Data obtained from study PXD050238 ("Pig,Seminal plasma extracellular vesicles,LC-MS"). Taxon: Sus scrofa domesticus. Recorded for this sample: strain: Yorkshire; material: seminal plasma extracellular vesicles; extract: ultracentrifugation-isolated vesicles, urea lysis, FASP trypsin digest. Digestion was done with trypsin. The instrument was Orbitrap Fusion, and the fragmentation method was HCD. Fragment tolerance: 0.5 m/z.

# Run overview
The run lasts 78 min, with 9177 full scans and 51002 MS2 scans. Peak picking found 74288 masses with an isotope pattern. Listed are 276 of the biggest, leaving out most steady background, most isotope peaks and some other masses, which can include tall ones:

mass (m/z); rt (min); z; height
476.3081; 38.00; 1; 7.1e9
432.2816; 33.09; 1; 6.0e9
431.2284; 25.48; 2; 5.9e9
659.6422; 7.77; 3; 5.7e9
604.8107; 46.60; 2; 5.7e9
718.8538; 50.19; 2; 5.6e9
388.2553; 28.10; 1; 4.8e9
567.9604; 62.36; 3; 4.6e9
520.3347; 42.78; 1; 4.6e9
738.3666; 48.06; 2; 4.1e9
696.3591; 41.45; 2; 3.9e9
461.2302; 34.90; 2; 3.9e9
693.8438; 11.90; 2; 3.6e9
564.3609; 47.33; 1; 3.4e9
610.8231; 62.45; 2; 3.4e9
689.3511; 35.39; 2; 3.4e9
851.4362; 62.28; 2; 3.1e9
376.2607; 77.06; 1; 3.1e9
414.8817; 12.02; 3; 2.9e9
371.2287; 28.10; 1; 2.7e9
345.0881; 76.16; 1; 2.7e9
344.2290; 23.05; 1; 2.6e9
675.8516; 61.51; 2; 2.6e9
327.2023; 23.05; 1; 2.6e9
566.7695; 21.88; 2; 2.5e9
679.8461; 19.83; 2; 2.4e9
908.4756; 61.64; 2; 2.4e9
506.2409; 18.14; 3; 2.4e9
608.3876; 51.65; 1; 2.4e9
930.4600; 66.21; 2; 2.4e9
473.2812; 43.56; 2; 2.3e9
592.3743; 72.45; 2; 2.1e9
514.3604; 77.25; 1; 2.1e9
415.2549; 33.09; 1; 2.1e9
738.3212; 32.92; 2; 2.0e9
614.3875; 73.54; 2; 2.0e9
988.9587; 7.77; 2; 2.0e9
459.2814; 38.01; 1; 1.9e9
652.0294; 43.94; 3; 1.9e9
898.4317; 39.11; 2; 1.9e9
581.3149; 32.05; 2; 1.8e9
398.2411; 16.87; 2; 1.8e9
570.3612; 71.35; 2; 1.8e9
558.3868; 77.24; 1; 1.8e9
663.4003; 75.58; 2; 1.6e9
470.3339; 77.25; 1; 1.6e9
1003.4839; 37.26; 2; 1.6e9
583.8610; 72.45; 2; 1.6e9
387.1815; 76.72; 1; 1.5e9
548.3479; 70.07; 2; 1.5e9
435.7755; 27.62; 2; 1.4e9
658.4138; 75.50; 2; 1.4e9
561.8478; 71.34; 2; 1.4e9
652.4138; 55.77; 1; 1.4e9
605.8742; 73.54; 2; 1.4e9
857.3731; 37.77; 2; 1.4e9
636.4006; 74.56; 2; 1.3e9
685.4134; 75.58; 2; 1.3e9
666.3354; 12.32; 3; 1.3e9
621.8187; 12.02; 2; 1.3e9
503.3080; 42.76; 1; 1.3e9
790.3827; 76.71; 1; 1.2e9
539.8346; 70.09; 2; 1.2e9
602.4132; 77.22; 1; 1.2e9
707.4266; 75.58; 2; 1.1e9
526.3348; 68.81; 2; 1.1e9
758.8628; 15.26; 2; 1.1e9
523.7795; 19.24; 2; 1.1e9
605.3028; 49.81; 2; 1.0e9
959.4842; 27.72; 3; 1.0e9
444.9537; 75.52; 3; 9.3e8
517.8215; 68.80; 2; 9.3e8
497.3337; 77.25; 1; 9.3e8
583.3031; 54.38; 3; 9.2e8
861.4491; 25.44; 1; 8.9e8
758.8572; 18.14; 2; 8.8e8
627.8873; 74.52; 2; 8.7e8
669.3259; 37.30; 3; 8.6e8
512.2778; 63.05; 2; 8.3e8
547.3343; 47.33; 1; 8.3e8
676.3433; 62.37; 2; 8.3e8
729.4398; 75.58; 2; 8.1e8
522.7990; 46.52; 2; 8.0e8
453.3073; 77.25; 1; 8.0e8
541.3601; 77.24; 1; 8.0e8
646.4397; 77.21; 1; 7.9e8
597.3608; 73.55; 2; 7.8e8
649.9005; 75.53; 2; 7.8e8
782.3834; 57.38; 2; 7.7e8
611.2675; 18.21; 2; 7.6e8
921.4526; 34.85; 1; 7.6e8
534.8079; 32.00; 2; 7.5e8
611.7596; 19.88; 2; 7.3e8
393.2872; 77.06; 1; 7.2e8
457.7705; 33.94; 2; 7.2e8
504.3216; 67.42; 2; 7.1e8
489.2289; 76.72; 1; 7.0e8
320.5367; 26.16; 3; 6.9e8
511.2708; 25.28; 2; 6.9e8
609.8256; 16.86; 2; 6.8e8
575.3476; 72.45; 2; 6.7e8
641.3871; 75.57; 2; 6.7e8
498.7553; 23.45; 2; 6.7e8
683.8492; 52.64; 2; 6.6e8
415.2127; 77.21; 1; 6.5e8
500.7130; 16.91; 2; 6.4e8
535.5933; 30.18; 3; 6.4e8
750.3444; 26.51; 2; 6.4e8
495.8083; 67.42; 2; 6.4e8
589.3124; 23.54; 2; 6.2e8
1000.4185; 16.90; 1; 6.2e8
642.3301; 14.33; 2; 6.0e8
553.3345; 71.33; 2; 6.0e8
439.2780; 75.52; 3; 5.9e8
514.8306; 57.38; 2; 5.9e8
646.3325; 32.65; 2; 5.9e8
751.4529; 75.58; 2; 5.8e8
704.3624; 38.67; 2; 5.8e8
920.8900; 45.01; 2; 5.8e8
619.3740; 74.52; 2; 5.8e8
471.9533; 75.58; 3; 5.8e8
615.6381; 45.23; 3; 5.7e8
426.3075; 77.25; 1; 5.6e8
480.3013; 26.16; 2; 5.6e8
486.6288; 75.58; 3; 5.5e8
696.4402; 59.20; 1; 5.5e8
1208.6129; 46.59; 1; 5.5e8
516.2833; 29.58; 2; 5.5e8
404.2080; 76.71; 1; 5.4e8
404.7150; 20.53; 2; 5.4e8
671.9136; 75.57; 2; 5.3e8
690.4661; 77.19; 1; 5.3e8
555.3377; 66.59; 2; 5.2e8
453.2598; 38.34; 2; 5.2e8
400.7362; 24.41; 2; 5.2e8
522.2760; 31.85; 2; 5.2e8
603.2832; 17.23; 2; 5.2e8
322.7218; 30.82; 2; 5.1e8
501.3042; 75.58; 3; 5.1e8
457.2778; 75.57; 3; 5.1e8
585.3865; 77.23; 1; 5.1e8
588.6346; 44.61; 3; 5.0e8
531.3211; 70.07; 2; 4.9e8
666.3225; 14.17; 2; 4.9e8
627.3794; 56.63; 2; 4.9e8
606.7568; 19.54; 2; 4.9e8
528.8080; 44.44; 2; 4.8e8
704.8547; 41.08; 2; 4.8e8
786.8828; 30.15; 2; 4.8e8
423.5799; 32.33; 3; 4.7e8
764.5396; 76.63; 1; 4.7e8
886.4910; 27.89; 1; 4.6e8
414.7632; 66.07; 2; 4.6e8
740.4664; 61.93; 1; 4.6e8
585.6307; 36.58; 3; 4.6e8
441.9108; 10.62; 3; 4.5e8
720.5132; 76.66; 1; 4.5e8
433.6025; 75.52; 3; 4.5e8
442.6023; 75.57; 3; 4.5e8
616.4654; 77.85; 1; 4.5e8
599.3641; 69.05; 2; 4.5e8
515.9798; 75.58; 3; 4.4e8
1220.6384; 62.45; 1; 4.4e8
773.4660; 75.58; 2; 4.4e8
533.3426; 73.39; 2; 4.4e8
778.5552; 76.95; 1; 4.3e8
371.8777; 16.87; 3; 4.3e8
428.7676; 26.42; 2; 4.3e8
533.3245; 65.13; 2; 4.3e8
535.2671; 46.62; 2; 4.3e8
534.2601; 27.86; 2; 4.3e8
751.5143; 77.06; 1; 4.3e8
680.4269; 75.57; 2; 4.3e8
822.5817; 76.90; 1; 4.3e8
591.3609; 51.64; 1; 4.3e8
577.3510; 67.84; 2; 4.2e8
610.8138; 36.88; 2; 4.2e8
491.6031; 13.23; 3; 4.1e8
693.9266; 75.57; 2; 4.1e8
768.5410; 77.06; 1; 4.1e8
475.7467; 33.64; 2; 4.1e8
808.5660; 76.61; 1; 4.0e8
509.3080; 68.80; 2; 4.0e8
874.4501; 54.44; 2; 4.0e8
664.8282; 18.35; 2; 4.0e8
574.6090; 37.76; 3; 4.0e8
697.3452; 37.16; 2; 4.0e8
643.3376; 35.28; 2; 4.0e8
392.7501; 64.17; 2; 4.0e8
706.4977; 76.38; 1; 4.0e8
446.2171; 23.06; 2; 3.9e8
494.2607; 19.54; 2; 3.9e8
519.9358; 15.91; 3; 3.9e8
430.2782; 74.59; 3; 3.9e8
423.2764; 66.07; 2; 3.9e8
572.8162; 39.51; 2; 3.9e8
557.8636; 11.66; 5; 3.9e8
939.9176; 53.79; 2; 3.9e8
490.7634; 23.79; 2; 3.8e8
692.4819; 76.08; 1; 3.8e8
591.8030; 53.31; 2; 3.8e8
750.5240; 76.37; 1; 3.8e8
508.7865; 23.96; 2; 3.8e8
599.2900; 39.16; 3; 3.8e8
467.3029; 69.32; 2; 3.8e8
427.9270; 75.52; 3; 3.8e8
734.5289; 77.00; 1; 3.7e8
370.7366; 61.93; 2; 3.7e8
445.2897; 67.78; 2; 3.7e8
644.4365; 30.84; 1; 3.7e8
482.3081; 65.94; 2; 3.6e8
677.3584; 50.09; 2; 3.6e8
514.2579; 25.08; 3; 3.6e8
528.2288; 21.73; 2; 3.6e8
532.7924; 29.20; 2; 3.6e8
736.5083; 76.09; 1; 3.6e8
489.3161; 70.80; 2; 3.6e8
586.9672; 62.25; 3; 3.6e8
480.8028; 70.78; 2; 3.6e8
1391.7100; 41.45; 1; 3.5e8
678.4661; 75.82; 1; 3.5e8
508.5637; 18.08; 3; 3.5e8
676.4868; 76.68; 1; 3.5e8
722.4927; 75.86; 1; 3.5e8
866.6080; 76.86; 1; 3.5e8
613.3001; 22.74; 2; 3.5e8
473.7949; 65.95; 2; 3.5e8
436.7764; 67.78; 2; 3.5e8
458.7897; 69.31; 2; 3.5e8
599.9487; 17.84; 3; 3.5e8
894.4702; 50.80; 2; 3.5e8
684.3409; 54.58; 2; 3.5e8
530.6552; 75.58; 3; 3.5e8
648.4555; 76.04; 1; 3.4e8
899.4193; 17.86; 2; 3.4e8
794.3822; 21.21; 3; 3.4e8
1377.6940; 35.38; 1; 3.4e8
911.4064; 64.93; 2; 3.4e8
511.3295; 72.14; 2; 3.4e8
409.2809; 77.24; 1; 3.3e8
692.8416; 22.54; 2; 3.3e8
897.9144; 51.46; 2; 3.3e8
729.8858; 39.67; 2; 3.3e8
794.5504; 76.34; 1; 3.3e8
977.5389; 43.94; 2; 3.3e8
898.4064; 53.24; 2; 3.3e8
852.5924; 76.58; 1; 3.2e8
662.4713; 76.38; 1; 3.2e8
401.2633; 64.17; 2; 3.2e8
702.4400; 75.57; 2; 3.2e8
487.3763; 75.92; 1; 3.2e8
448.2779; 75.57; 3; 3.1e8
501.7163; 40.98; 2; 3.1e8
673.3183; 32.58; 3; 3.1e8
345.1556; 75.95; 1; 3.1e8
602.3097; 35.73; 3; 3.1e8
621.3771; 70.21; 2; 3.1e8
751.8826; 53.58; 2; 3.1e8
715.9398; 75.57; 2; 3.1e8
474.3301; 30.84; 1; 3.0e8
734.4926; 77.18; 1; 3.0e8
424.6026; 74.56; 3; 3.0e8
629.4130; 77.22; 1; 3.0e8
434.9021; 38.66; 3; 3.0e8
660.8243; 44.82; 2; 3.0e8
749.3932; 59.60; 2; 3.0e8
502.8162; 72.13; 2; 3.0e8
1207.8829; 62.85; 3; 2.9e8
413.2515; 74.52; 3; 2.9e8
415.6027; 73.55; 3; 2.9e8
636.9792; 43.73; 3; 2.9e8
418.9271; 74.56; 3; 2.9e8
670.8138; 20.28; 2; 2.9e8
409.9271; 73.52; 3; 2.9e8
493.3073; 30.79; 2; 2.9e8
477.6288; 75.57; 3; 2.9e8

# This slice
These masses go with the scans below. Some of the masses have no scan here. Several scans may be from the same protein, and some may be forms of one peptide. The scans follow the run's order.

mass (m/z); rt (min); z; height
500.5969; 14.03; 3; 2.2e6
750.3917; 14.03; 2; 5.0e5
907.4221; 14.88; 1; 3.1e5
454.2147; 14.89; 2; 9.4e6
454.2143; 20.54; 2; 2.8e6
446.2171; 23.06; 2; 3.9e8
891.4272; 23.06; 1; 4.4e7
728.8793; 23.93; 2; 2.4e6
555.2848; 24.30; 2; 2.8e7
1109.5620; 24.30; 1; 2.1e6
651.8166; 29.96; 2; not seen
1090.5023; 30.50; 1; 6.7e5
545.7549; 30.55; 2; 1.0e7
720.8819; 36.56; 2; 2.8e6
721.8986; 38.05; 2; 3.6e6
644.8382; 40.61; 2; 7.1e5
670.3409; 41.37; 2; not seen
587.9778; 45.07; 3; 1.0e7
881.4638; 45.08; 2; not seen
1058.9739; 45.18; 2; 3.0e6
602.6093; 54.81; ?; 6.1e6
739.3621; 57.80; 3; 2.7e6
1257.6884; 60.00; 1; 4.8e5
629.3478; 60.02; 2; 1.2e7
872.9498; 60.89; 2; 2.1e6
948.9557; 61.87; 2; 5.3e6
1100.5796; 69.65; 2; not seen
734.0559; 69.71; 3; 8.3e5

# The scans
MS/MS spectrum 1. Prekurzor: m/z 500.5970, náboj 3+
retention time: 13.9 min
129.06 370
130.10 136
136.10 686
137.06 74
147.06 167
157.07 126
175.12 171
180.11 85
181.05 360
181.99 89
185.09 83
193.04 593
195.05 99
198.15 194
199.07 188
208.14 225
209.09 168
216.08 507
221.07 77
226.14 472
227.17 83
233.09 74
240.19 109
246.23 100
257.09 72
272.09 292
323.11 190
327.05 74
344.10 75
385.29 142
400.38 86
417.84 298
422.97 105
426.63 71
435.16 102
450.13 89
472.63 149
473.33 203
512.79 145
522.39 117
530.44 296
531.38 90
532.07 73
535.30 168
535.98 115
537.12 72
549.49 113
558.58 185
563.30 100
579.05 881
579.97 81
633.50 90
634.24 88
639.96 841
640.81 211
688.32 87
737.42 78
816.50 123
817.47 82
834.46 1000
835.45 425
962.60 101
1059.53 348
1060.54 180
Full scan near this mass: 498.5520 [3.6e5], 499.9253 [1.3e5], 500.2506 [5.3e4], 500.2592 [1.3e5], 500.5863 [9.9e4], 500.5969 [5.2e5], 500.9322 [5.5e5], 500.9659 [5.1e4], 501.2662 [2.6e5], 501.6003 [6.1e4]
Interpreted peaks:
y7: 834.46
y10++: 579.05
y3++: 193.04
b2: 216.08
y7 13C: 835.45
y9: 1059.53
y7++: 417.84
y9++: 530.44
y2: 272.09
b2-H2O: 198.15
b10++: 558.58
y9 13C: 1060.54
y1: 175.12
y3: 385.29
y1-H2O: 157.07
y4: 522.39
y8: 962.60
y6: 737.42
b4++: 221.07
b3: 344.10
b3-NH3: 327.05
Best match: SQQPPQPSQHLPR (99%)

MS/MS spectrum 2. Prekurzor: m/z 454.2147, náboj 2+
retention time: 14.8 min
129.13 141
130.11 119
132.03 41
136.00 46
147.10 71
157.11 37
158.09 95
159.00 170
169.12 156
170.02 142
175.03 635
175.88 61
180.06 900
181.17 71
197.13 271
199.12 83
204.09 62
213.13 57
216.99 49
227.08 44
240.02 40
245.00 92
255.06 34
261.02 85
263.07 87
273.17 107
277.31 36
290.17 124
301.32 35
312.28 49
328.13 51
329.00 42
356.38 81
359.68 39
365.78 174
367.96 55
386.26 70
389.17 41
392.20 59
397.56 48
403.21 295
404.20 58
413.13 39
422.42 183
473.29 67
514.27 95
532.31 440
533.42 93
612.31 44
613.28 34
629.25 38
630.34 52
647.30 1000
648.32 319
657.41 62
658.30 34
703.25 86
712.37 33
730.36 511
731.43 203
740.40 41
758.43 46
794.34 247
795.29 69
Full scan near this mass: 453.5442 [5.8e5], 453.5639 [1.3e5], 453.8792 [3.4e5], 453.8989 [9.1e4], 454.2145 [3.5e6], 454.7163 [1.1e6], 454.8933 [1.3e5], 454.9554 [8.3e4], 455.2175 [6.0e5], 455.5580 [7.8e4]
Interpreted peaks:
y5: 647.30
y1: 175.03
y4: 532.31
y5 13C: 648.32
y3: 403.21
y6: 794.34
y2: 290.17
y2-NH3: 273.17
y4-H2O: 514.27
y1-NH3: 158.09
y4 13C: 533.42
b2: 261.02
y3-NH3: 386.26
y6 13C: 795.29
y3 13C: 404.20
y5-NH3: 630.34
y5-H2O: 629.25
y1-H2O: 157.11
Best match: LM(+15.99)DELDR (99%)

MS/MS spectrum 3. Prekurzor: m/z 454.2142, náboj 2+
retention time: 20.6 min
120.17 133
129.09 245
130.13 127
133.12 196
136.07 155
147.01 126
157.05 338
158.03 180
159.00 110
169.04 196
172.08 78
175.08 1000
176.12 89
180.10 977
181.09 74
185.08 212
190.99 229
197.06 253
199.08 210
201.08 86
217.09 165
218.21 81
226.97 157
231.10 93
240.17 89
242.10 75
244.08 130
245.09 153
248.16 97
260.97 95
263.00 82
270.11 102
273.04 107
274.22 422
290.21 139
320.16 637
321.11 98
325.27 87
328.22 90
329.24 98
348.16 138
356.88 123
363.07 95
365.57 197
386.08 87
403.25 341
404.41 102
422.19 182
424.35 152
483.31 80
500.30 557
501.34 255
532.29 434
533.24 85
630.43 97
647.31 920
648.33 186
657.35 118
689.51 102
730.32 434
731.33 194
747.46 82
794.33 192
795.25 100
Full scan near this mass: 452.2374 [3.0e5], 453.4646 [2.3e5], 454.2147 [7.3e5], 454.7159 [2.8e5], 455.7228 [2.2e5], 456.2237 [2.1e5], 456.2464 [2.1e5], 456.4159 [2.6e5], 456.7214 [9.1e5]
Same precursor as scan 2, but 6 min later. Recurring here: that scan's y1, y2, y3, y4, y5 and y6.
Interpreted peaks:
y1: 175.08
y5: 647.31
y4: 532.29
y3: 403.25
y1-H2O: 157.05
y6: 794.33
y5 13C: 648.33
y2: 290.21
a3: 348.16
y3 13C: 404.41
y6 13C: 795.25
y4 13C: 533.24
Best match: LM(+15.99)DELDR (99%)

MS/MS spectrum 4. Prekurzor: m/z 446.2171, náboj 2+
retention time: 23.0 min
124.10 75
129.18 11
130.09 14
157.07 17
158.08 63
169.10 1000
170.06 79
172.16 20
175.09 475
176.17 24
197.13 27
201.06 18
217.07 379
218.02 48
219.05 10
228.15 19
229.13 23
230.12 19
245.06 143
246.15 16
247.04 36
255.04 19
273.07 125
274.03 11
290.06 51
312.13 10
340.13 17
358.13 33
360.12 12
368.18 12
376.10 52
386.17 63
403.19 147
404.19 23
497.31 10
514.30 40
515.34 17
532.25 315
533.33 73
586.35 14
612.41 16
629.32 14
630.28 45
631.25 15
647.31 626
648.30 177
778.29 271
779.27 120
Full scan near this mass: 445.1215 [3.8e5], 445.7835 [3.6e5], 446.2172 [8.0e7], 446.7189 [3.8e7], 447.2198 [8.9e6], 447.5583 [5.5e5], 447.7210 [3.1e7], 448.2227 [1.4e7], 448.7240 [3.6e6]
Compared with scan 3, this peptide measures about 15.99 Da lighter. Recurring here: scan 3's y1, y2, y3, y4 and y5. Shifted by that mass: that scan's y6 to 778.29.
Interpreted peaks:
y5: 647.31
y1: 175.09
a2: 217.07
y4: 532.25
y6: 778.29
y5 13C: 648.30
y3: 403.19
b2: 245.06
y2-NH3: 273.07
y6 13C: 779.27
y4 13C: 533.33
y1-NH3: 158.08
y3-NH3: 386.17
y2: 290.06
y5-NH3: 630.28
y4-H2O: 514.30
y3 13C: 404.19
y4-H2O 13C: 515.34
y5-NH3 13C: 631.25
Best match: LMDELDR (99%)

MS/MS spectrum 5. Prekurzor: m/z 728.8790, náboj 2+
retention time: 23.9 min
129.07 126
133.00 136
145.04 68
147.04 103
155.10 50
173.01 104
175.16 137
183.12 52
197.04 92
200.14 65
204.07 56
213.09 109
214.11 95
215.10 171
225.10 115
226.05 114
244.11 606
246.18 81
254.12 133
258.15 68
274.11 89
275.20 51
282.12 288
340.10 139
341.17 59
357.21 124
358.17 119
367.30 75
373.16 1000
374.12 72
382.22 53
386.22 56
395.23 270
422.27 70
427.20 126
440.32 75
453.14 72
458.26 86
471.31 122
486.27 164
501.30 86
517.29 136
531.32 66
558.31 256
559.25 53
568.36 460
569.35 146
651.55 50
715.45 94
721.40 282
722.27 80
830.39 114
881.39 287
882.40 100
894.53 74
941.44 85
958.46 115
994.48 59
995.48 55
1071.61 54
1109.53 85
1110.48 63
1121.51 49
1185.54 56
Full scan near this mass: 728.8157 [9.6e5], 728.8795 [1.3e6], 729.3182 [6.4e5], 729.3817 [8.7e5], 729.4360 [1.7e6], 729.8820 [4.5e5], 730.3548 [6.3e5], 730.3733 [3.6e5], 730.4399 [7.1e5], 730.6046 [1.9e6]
Interpreted peaks:
a3: 244.11
y5: 568.36
y5 13C: 569.35
b3-H2O: 254.12
y1-H2O: 129.07
y3-NH3: 357.21
y4: 471.31
y8: 958.46
y7: 830.39
b2: 173.01
y1: 147.04
y6: 715.45
y8-NH3: 941.44
y4-H2O: 453.14
y2-NH3: 258.15
a2: 145.04
b4: 386.22
y10: 1185.54
y9: 1071.61
b2-H2O: 155.10
Best match: ATVNLQDM(+15.99)PPVQK (99%)

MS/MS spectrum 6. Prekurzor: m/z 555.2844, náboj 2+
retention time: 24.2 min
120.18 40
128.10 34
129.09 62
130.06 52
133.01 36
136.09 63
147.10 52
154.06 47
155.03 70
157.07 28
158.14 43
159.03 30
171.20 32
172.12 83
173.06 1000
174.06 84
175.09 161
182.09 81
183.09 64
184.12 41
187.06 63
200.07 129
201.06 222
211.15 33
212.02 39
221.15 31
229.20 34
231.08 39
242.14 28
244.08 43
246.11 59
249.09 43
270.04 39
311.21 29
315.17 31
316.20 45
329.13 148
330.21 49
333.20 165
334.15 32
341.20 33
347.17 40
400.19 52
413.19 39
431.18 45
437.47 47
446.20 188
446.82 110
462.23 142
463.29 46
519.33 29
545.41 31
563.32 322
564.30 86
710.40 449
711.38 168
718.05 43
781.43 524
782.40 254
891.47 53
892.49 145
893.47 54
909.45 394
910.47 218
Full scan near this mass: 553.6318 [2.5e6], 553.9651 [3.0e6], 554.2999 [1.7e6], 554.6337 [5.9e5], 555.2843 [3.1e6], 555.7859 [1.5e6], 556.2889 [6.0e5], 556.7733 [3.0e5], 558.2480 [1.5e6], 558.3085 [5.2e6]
Interpreted peaks:
a2: 173.06
y7: 781.43
y6: 710.40
y8: 909.45
y5: 563.32
y7 13C: 782.40
b2: 201.06
y8 13C: 910.47
y8-H2O++: 446.20
y6 13C: 711.38
y3: 333.20
y1: 175.09
b3: 329.13
y8-NH3: 892.49
y4: 462.23
y5 13C: 564.30
y2: 246.11
y8-NH3 13C: 893.47
y8-H2O: 891.47
b4: 400.19
y4 13C: 463.29
y3-NH3: 316.20
y1-NH3: 158.14
Imm-F: 120.18
y2-NH3: 229.20
y3-H2O: 315.17
b3-H2O: 311.21
a5: 519.33
y1-H2O: 157.07
Best match: SIQAFTESAR (99%)

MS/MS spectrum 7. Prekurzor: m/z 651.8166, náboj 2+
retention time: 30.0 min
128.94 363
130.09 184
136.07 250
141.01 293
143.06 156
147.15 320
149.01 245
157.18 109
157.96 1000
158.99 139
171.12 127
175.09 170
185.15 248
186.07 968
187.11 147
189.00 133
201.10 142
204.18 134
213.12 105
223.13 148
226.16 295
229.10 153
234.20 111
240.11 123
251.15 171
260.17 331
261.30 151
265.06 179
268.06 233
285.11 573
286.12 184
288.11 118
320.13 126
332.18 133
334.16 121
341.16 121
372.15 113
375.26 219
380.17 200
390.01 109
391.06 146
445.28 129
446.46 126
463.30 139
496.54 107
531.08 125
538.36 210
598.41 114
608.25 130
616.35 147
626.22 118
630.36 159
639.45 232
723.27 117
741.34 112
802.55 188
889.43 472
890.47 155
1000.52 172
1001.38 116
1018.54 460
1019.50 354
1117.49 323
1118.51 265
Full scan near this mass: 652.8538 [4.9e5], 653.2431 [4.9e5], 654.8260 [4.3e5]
Interpreted peaks:
b2: 186.07
b3: 285.11
y7: 889.43
y8: 1018.54
y8 13C: 1019.50
y2: 260.17
y9: 1117.49
y1: 147.15
y9 13C: 1118.51
Imm-Y: 136.07
b3-NH3: 268.06
y5: 639.45
y3: 375.26
y4: 538.36
y6: 802.55
y8-H2O: 1000.52
y7 13C: 890.47
y7++: 445.28
y8-H2O 13C: 1001.38
Best match: NAVESYTYN(+0.98)IK (98%)

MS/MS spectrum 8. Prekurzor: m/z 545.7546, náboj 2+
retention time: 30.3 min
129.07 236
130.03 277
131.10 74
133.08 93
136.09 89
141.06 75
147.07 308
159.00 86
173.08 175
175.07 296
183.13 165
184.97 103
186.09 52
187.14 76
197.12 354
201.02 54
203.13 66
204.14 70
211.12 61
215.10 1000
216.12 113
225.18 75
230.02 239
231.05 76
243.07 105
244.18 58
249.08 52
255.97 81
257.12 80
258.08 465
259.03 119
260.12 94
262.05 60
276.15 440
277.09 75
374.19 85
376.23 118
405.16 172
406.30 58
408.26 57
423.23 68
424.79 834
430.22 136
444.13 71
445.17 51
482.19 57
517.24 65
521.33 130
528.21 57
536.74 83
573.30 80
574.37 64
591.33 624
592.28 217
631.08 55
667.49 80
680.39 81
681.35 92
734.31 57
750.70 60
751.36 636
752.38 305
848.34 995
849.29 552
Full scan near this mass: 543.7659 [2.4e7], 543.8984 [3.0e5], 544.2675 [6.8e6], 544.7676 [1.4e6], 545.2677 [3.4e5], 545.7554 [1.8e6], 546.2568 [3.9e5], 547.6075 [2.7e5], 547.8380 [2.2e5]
Interpreted peaks:
a2: 215.10
y6: 848.34
y6++: 424.79
y5: 751.36
y4: 591.33
y6 13C: 849.29
y2: 276.15
y5 13C: 752.38
y1: 175.07
y4 13C: 592.28
y3: 405.16
y5++: 376.23
b2: 243.07
Imm-W: 159.00
parent-H2O++: 536.74
y4-H2O: 573.30
b2-H2O: 225.18
y3 13C: 406.30
b4-H2O: 482.19
y5-NH3: 734.31
Best match: ELPC(+57.02)WETR (99%)

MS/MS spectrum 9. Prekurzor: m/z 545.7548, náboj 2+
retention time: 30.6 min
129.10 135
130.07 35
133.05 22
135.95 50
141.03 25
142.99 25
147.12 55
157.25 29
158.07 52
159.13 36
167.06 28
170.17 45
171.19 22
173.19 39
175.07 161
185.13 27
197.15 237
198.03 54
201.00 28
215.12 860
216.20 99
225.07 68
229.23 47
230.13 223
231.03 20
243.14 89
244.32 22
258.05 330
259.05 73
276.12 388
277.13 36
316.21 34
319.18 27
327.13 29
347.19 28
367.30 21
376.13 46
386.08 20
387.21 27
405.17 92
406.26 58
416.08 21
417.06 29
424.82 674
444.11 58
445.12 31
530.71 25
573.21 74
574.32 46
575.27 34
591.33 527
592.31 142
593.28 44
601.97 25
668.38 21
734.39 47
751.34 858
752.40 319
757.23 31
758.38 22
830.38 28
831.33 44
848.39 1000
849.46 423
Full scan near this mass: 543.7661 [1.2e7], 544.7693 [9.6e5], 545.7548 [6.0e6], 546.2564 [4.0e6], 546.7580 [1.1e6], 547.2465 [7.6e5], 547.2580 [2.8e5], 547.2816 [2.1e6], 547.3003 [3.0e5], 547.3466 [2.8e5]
The same precursor as scan 8 and at about the same time. Recurring here: that scan's b2, y1, y2, y3, y4, y5, y6 and y6++.
Interpreted peaks:
y6: 848.39
a2: 215.12
y5: 751.34
y6++: 424.82
y4: 591.33
y6 13C: 849.46
y2: 276.12
y5 13C: 752.40
y1: 175.07
y4 13C: 592.31
y3: 405.17
b2: 243.14
y4-H2O: 573.21
b2-H2O: 225.07
y1-NH3: 158.07
y5-NH3: 734.39
y6-NH3: 831.33
y6-H2O: 830.38
y3-H2O: 387.21
b5-H2O: 668.38
Best match: ELPC(+57.02)WETR (99%)

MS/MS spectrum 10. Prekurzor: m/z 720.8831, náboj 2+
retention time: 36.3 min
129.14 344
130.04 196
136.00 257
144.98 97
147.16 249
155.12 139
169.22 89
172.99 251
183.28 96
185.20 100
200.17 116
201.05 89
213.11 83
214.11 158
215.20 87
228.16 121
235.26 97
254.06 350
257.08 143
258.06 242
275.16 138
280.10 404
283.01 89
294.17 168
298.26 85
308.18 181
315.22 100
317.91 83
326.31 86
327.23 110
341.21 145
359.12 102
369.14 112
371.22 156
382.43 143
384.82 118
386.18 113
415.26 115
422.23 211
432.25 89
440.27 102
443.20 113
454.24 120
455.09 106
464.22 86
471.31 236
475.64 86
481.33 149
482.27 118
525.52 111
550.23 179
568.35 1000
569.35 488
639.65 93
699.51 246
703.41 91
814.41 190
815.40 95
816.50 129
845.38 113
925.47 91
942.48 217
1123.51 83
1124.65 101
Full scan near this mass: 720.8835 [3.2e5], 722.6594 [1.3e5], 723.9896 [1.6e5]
Relative to scan 5, the neutral mass is about 15.99 Da lighter. Recurring here: scan 5's b2, b4, y1, y4 and y5. Shifted by that mass: scan 5's y6 to 699.51, y7 to 814.41, y8 to 942.48.
Interpreted peaks:
y5: 568.35
y5 13C: 569.35
b3-H2O: 254.06
y1-H2O: 129.14
b2: 172.99
y1: 147.16
y6: 699.51
y4: 471.31
y8: 942.48
y7: 814.41
b5-H2O: 481.33
b2-H2O: 155.12
y2: 275.16
y4-NH3: 454.24
b4: 386.18
a8: 845.38
b4-NH3: 369.14
y7 13C: 815.40
y8-NH3: 925.47
Best match: ATVNLQDMPPVQK (99%)

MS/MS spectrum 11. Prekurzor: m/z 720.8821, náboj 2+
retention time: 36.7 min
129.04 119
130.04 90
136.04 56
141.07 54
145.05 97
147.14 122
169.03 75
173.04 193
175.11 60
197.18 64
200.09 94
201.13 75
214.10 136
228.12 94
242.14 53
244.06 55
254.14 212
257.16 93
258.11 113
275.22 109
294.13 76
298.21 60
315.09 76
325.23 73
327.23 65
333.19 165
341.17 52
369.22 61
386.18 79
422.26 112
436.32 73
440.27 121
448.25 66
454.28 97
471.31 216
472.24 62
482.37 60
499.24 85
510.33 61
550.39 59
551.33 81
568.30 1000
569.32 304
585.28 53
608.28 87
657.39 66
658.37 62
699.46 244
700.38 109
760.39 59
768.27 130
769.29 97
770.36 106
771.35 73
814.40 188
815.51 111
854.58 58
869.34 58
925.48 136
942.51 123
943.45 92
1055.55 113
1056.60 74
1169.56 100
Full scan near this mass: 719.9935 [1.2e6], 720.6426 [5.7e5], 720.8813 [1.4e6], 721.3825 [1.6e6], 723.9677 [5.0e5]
Same precursor as scan 10 and at about the same time. The peaks in common include scan 10's b4, y1, y2, y4, y5, y6, y7 and y8.
Interpreted peaks:
y5: 568.30
y5 13C: 569.32
y6: 699.46
y4: 471.31
b3-H2O: 254.14
b2: 173.04
y7: 814.40
y8-NH3: 925.48
y8: 942.51
y1: 147.14
y9: 1055.55
y2-NH3: 258.11
y7 13C: 815.51
y2: 275.22
y6 13C: 700.38
y10: 1169.56
a2: 145.05
y4-NH3: 454.28
y2-H2O: 257.16
y8 13C: 943.45
b5: 499.24
y5-NH3: 551.33
b4: 386.18
y9 13C: 1056.60
y4 13C: 472.24
b4-NH3: 369.22
b5-NH3: 482.37
y5-H2O: 550.39
a3: 244.06
y10++: 585.28
Best match: ATVNLQDMPPVQK (99%)

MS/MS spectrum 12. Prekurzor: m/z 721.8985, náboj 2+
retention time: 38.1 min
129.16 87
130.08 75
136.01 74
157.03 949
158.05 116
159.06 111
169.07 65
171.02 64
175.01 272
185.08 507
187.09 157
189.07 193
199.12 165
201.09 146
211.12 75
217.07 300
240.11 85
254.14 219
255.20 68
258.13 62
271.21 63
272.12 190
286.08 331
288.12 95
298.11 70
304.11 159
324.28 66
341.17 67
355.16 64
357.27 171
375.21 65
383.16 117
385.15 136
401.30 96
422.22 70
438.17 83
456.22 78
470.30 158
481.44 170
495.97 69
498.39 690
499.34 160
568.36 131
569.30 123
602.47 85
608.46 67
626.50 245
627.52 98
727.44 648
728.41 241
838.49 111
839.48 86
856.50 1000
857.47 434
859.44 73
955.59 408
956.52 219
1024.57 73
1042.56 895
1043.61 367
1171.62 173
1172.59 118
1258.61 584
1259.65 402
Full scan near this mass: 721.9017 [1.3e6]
Interpreted peaks:
y7: 856.50
a2: 157.03
y9: 1042.56
y4: 498.39
y6: 727.44
y11: 1258.61
b2: 185.08
y7 13C: 857.47
y8: 955.59
y11 13C: 1259.65
y9 13C: 1043.61
y1: 175.01
y5: 626.50
y6 13C: 728.41
b3-H2O: 254.14
y8 13C: 956.52
b3: 272.12
y10: 1171.62
y4 13C: 499.34
b5-H2O: 470.30
y10 13C: 1172.59
b4-H2O: 383.16
y7-H2O: 838.49
y5 13C: 627.52
y3: 401.30
y2: 288.12
y5-H2O: 608.46
y2-NH3: 271.21
Best match: AISESVETQPLLR (99%)

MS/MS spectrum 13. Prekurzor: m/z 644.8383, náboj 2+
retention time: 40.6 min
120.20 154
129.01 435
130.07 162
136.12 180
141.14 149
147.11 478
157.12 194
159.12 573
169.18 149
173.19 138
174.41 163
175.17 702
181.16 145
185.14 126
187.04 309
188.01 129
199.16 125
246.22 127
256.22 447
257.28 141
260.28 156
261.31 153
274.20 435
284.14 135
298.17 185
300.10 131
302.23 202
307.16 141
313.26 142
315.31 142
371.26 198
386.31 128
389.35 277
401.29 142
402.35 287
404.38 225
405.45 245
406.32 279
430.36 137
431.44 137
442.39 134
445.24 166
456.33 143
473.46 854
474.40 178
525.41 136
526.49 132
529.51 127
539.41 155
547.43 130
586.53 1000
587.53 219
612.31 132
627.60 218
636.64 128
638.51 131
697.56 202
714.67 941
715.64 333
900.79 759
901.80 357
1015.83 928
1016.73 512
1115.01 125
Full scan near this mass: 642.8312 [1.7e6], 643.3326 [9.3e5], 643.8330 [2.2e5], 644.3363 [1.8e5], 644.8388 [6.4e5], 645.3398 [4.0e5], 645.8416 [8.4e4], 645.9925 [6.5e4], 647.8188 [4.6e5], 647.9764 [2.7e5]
Interpreted peaks:
y5: 586.53
y6: 714.67
y8: 1015.83
y4: 473.46
y7: 900.79
b2 or y1: 175.17
Imm-W: 159.12
y8 13C: 1016.73
a2: 147.11
b3-H2O or y2-H2O: 256.22
b3 or y2: 274.20
y7 13C: 901.80
y6 13C: 715.64
y3: 402.35
b4: 389.35
y5 13C: 587.53
y6-NH3: 697.56
b4-H2O: 371.26
b2-H2O or y1-H2O: 157.12
y4 13C: 474.40
y4-NH3: 456.33
a3: 246.22
Best match: SSVDWQIAQVR (99%)

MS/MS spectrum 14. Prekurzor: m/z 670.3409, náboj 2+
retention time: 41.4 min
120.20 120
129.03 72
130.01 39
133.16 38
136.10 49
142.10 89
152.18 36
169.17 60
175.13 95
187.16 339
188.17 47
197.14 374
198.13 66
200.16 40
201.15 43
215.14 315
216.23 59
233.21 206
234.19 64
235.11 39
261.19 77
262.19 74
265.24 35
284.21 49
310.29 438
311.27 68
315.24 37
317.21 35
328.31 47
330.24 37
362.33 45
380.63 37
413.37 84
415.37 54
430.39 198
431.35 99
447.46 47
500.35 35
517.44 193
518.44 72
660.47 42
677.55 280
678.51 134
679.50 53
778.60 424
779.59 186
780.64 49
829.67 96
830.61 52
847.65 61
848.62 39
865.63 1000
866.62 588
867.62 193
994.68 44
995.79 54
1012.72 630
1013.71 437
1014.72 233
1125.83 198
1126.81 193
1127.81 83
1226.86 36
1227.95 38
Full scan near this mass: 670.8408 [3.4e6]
Interpreted peaks:
y8: 865.63
y9: 1012.72
y8 13C: 866.62
b3-H2O: 310.29
y9 13C: 1013.71
y7: 778.60
a2: 187.16
b2: 215.14
y6: 677.55
y10: 1125.83
y4: 430.39
y5: 517.44
y7 13C: 779.59
y6 13C: 678.51
Imm-F: 120.20
y1: 175.13
y4-NH3: 413.37
y5 13C: 518.44
y8-H2O: 847.65
y9-NH3: 995.79
b3: 328.31
a4: 447.46
y9-H2O: 994.68
y6-NH3: 660.47
y11: 1226.86
Best match: LTLFSTC(+57.02)SPASR (99%)

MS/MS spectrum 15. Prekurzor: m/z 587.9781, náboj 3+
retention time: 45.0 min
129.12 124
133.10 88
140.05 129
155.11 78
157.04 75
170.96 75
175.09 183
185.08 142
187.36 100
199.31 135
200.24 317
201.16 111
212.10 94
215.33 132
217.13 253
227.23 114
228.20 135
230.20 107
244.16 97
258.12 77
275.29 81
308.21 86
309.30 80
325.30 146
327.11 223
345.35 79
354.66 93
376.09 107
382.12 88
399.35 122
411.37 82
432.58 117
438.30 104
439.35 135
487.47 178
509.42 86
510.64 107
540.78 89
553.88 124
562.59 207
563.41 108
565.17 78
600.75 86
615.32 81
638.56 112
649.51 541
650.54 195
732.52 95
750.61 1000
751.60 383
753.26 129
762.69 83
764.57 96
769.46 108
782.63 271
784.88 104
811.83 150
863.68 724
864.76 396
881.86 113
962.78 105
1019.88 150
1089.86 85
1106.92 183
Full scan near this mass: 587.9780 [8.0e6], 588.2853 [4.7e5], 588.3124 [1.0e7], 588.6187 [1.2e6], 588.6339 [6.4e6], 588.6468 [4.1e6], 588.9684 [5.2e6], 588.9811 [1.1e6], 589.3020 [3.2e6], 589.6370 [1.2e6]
Interpreted peaks:
y6: 750.61
y7: 863.68
y5: 649.51
y7 13C: 864.76
y6 13C: 751.60
y3++: 200.24
b8-H2O: 782.63
y4: 562.59
y5 13C: 650.54
y10: 1106.92
y9: 1019.88
y10++: 553.88
y3: 399.35
y7++: 432.58
b6-H2O: 638.56
y6++: 376.09
y9++: 510.64
b2: 230.20
y8: 962.78
y6-H2O: 732.52
y2++: 157.04
Best match: QTLLAESGVLTSYSHR (99%)

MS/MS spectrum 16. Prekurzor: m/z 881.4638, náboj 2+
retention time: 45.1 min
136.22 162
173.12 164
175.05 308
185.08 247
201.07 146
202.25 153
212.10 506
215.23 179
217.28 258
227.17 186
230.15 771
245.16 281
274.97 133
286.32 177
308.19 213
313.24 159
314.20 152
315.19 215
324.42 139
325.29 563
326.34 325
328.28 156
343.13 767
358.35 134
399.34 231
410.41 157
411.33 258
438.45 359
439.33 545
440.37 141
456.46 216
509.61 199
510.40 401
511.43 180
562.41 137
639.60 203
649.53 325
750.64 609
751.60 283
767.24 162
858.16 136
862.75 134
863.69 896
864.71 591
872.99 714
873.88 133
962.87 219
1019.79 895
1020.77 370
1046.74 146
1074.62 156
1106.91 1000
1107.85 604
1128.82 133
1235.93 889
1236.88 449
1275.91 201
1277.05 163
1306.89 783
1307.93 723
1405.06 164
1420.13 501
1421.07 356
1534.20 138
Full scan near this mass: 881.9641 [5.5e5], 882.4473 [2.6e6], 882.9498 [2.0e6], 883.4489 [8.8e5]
Same neutral mass as scan 15, in a different charge state and at about the same time. The peaks in common include that scan's y3, y4, y5, y6, y7, y8, y9 and y10.
Interpreted peaks:
y10: 1106.91
y7: 863.69
y9: 1019.79
y11: 1235.93
y12: 1306.89
b2: 230.15
y12 13C: 1307.93
y6: 750.64
y10 13C: 1107.85
y7 13C: 864.71
b3-H2O: 325.29
y13: 1420.13
y11 13C: 1236.88
y9++ or b5-NH3: 510.40
y9 13C: 1020.77
b4-H2O: 438.45
y13 13C: 1421.07
y5: 649.53
y6 13C: 751.60
y3: 399.34
y8: 962.87
b4: 456.46
b6-NH3: 639.60
b5-H2O: 509.61
Imm-Y: 136.22
y14++: 767.24
a2: 202.25
y4: 562.41
Best match: QTLLAESGVLTSYSHR (99%)

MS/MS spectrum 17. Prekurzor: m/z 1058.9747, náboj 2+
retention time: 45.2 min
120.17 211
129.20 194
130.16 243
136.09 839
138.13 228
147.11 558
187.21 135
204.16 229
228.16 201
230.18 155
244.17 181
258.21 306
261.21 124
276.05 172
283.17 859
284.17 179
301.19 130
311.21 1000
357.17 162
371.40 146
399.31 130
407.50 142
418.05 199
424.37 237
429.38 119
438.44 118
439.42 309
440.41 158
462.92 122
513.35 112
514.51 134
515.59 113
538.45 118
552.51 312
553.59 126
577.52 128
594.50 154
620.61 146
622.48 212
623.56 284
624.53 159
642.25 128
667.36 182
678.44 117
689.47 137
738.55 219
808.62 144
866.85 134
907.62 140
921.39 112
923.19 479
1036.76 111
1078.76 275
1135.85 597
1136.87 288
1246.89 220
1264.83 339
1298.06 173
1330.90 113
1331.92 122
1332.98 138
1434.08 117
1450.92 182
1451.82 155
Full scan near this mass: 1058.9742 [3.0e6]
Interpreted peaks:
b2: 311.21
a2: 283.17
y10: 1135.85
y1: 147.11
y11: 1264.83
y4: 552.51
y3: 439.42
y10 13C: 1136.87
y5: 623.56
y9: 1078.76
b3: 424.37
y6: 738.55
Imm-F: 120.17
y1-H2O: 129.20
b5: 667.36
y13: 1450.92
y13 13C: 1451.82
y7: 866.85
y4 13C: 553.59
b4: 538.45
Best match: YFLNEGEEGPDQDALYEK (99%)

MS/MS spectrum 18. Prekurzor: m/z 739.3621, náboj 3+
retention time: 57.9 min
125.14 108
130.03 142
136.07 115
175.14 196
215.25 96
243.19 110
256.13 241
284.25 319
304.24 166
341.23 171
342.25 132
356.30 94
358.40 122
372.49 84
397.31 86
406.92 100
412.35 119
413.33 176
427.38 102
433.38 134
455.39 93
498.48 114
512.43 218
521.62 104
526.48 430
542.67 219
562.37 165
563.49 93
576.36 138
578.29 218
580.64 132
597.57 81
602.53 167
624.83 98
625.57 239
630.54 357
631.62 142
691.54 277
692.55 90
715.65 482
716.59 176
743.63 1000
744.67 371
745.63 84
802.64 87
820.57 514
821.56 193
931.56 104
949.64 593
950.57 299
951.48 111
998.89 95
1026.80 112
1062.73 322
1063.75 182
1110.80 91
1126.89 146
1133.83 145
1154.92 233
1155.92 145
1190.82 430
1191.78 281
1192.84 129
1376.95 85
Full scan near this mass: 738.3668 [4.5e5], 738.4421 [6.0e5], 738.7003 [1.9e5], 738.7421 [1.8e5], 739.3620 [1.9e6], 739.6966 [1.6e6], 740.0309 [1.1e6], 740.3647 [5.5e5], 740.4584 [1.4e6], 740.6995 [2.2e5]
Interpreted peaks:
b7: 743.63
y7: 949.64
y6: 820.57
a7: 715.65
y10: 1190.82
b7 13C: 744.67
b6: 630.54
y8: 1062.73
y7 13C: 950.57
y10 13C: 1191.78
y5: 691.54
b12-H2O++: 625.57
b11: 1154.92
b10++: 542.67
b11++: 578.29
y6 13C: 821.56
y8 13C: 1063.75
a6: 602.53
y2: 304.24
y4: 562.37
b11 13C: 1155.92
y9: 1133.83
b6 13C: 631.62
y3: 433.38
b9: 1026.80
y7-H2O: 931.56
y5 13C: 692.55
y11: 1376.95
b7++: 372.49
Best match: YRGPGVLPWGALEEEEEER (99%)

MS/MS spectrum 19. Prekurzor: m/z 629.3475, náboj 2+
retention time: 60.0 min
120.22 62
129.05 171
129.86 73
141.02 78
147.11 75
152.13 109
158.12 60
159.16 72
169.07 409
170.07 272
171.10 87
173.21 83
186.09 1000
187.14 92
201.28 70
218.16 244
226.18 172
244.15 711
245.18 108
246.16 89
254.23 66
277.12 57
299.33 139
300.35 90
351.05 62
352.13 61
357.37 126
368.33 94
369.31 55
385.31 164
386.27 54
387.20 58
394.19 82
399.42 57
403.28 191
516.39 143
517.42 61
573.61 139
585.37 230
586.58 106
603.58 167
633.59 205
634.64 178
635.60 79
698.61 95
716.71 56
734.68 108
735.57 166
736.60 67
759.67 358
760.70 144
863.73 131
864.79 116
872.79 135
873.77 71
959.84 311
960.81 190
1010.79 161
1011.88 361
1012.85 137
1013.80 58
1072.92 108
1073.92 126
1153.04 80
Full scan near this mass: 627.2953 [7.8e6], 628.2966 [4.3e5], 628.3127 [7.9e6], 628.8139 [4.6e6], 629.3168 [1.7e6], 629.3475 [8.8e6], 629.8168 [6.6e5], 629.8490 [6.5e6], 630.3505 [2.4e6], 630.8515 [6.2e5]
Interpreted peaks:
b2: 186.09
y2: 244.15
y6: 759.67
y8: 959.84
y8 13C: 960.81
y6 13C: 760.70
b3: 299.33
y5: 573.61
y7: 872.79
y3: 357.37
y9: 1072.92
b4-H2O: 368.33
y1: 147.11
Imm-W: 159.16
Best match: GQLSIWSEIPK (99%)

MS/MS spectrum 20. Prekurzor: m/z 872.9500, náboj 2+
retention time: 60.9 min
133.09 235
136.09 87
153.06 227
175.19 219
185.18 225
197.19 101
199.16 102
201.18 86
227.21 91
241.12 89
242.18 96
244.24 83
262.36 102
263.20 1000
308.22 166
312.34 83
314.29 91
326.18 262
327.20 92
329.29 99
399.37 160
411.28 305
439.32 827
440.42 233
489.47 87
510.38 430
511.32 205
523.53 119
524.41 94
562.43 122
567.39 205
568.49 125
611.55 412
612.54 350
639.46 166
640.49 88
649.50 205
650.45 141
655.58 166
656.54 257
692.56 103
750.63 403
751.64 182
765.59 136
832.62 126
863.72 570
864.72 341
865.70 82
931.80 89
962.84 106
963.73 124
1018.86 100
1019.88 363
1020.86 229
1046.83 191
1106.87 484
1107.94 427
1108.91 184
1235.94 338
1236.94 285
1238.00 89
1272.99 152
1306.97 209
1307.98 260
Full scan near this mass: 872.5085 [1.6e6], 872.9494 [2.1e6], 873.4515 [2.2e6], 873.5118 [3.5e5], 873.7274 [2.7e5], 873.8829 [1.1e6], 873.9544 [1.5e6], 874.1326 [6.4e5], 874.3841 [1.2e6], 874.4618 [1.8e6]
Compared with scan 15, the neutral mass is about 17.03 Da lighter. Recurring here: scan 15's y3, y4, y5, y6, y7, y8, y9 and y10.
Interpreted peaks:
b4: 439.32
y7: 863.72
y10: 1106.87
b5 or y9++: 510.38
y10 13C: 1107.94
a6: 611.55
y6: 750.63
y9: 1019.88
y11: 1235.94
y11 13C: 1236.94
b3: 326.18
b4 13C: 440.42
y9 13C: 1020.86
a2: 185.18
y1: 175.19
y12: 1306.97
y5: 649.50
y6 13C: 751.64
b6: 639.46
y3: 399.37
b8-H2O: 765.59
y4: 562.43
y8: 962.84
b6 13C: 640.49
Imm-Y: 136.09
y2: 312.34
Best match: (-17.03)-QTLLAESGVLTSYSHR (99%)

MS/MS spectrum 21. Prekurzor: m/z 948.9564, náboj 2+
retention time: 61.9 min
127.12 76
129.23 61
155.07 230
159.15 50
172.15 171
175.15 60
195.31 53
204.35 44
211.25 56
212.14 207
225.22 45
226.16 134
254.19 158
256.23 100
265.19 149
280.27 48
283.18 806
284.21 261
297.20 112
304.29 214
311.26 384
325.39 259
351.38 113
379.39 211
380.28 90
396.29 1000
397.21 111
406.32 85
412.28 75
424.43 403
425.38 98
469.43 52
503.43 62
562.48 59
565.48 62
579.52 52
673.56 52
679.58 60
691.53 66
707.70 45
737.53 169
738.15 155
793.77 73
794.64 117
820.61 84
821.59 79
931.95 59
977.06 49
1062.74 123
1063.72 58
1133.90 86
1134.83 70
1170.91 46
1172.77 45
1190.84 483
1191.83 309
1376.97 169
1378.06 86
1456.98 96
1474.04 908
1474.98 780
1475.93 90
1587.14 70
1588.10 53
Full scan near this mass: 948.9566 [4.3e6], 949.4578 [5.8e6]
Compared with scan 18, this peptide measures about 319.17 Da lighter. Recurring here: that scan's y2, y4, y5, y6, y8, y9, y10 and y11. Shifted by that mass: scan 18's b6 to 311.26 (b4 here), b7 to 424.43 (b5 here), b9 to 707.70 (b7 here).
Interpreted peaks:
a5: 396.29
y12: 1474.04
y12 13C: 1474.98
y10: 1190.84
b5: 424.43
b4: 311.26
y10 13C: 1191.83
b2: 155.07
y2: 304.29
b3: 212.14
y12++: 737.53
y11: 1376.97
y8: 1062.74
b5 13C: 425.38
y11 13C: 1378.06
y9: 1133.90
b5-H2O: 406.32
y6: 820.61
a2: 127.12
y9 13C: 1134.83
y5: 691.53
b6-H2O: 503.43
a7: 679.58
y1: 175.15
y4: 562.48
y8 13C: 1063.72
b3-NH3: 195.31
y5-H2O: 673.56
Imm-W: 159.15
b7: 707.70
y10-H2O: 1172.77
Best match: GPGVLPWGALEEEEEER (99%)

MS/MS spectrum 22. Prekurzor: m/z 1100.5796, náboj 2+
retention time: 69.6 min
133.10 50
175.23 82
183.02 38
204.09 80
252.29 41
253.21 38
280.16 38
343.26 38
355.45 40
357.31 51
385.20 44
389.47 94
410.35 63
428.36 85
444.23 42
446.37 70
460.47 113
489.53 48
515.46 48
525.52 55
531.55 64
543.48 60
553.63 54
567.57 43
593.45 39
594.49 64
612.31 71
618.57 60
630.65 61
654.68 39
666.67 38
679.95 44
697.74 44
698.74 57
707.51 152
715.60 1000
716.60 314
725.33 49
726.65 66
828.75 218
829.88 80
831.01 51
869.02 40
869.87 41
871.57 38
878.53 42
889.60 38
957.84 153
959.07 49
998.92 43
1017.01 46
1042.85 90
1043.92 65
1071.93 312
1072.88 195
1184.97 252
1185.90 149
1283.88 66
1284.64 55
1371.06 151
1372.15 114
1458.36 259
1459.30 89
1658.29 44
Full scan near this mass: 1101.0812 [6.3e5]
Interpreted peaks:
y7: 715.60
y7 13C: 716.60
y10: 1071.93
y11: 1184.97
y8: 828.75
y10 13C: 1072.88
y9: 957.84
y13: 1371.06
y11 13C: 1185.90
y13 13C: 1372.15
y4: 460.47
y3 or b4: 389.47
b5-H2O: 428.36
y1: 175.23
b7-H2O: 612.31
b5: 446.37
y12: 1283.88
y5: 531.55
b7: 630.65
b6: 543.48
y6: 618.57
y7-NH3: 698.74
b6-H2O: 525.52
a6: 515.46
y16: 1658.29
y7-H2O: 697.74
a10: 889.60
Best match: EASTGPSLSSVLNELPSAATLR (99%)

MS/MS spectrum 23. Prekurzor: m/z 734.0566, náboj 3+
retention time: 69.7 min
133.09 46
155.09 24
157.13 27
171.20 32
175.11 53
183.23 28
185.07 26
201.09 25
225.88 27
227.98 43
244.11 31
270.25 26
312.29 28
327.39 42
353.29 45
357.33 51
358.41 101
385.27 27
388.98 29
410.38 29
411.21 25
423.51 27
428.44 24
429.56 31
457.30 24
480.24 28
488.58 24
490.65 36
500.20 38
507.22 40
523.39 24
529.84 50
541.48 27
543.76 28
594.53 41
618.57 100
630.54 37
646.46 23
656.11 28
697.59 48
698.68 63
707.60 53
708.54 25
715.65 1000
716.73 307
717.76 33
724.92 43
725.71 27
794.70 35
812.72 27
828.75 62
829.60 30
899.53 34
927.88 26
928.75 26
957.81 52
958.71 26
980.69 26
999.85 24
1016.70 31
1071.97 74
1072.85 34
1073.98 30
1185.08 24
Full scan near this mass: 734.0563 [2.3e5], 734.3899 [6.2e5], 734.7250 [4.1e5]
Same neutral mass as scan 22, in a different charge state and at about the same time. Shared peaks include that scan's b7, y6, y7 and y8.
Interpreted peaks:
y7: 715.65
y7 13C: 716.73
y7++: 358.41
y6: 618.57
y8: 828.75
y7-H2O: 697.59
b7: 630.54
b11: 1016.70
b5-H2O: 428.44
Best match: EASTGPSLSSVLNELPSAATLR (99%)

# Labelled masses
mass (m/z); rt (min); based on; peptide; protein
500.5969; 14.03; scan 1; SQQPPQPSQHLPR; ADCY7
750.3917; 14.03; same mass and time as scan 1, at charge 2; SQQPPQPSQHLPR; ADCY7
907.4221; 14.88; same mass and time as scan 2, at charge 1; LM(+15.99)DELDR; S100A6
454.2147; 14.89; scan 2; LM(+15.99)DELDR; S100A6
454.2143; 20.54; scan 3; LM(+15.99)DELDR; S100A6
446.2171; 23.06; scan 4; LMDELDR; S100A6
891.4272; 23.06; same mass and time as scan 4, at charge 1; LMDELDR; S100A6
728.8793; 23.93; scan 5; ATVNLQDM(+15.99)PPVQK; TMC4
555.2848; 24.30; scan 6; SIQAFTESAR; TMC4
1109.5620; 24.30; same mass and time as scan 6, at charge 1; SIQAFTESAR; TMC4
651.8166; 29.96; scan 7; NAVESYTYN(+0.98)IK; HSPA2
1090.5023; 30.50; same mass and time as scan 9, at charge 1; ELPC(+57.02)WETR; TMC4
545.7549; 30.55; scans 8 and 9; ELPC(+57.02)WETR; TMC4
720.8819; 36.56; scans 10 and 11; ATVNLQDMPPVQK; TMC4
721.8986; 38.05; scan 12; AISESVETQPLLR; ADCY7
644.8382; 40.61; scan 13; SSVDWQIAQVR; Argininosuccinate lyase (A0A8D1NJT9)
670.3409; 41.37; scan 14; LTLFSTC(+57.02)SPASR; TMC4
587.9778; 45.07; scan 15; QTLLAESGVLTSYSHR; TMC4
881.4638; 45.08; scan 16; QTLLAESGVLTSYSHR; TMC4
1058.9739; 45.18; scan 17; YFLNEGEEGPDQDALYEK; ADCY7
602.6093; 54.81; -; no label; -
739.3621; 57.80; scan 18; YRGPGVLPWGALEEEEEER; TMC4
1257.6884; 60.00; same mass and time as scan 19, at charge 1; GQLSIWSEIPK; TMC4
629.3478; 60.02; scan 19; GQLSIWSEIPK; TMC4
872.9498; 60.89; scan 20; (-17.03)-QTLLAESGVLTSYSHR; TMC4
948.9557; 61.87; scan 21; GPGVLPWGALEEEEEER; TMC4
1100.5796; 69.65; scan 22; EASTGPSLSSVLNELPSAATLR; TMC4
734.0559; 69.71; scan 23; EASTGPSLSSVLNELPSAATLR; TMC4

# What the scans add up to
- Scans 1, 12 and 17: 3 peptides of adenylate cyclase (ADCY7, A0A0B8RW44). These scans cover residues 7-24, 457-469 and 656-668 of its 1079 residues.
- Scans 5, 6, 8, 9, 10, 11, 14, 15, 16, 18, 19, 20, 21, 22 and 23: 9 peptides of Transmembrane channel-like protein (TMC4, F1RNH1). These scans cover residues 23-73, 270-285, 363-375, 459-466, 556-567 and 611-621 of its 699 residues.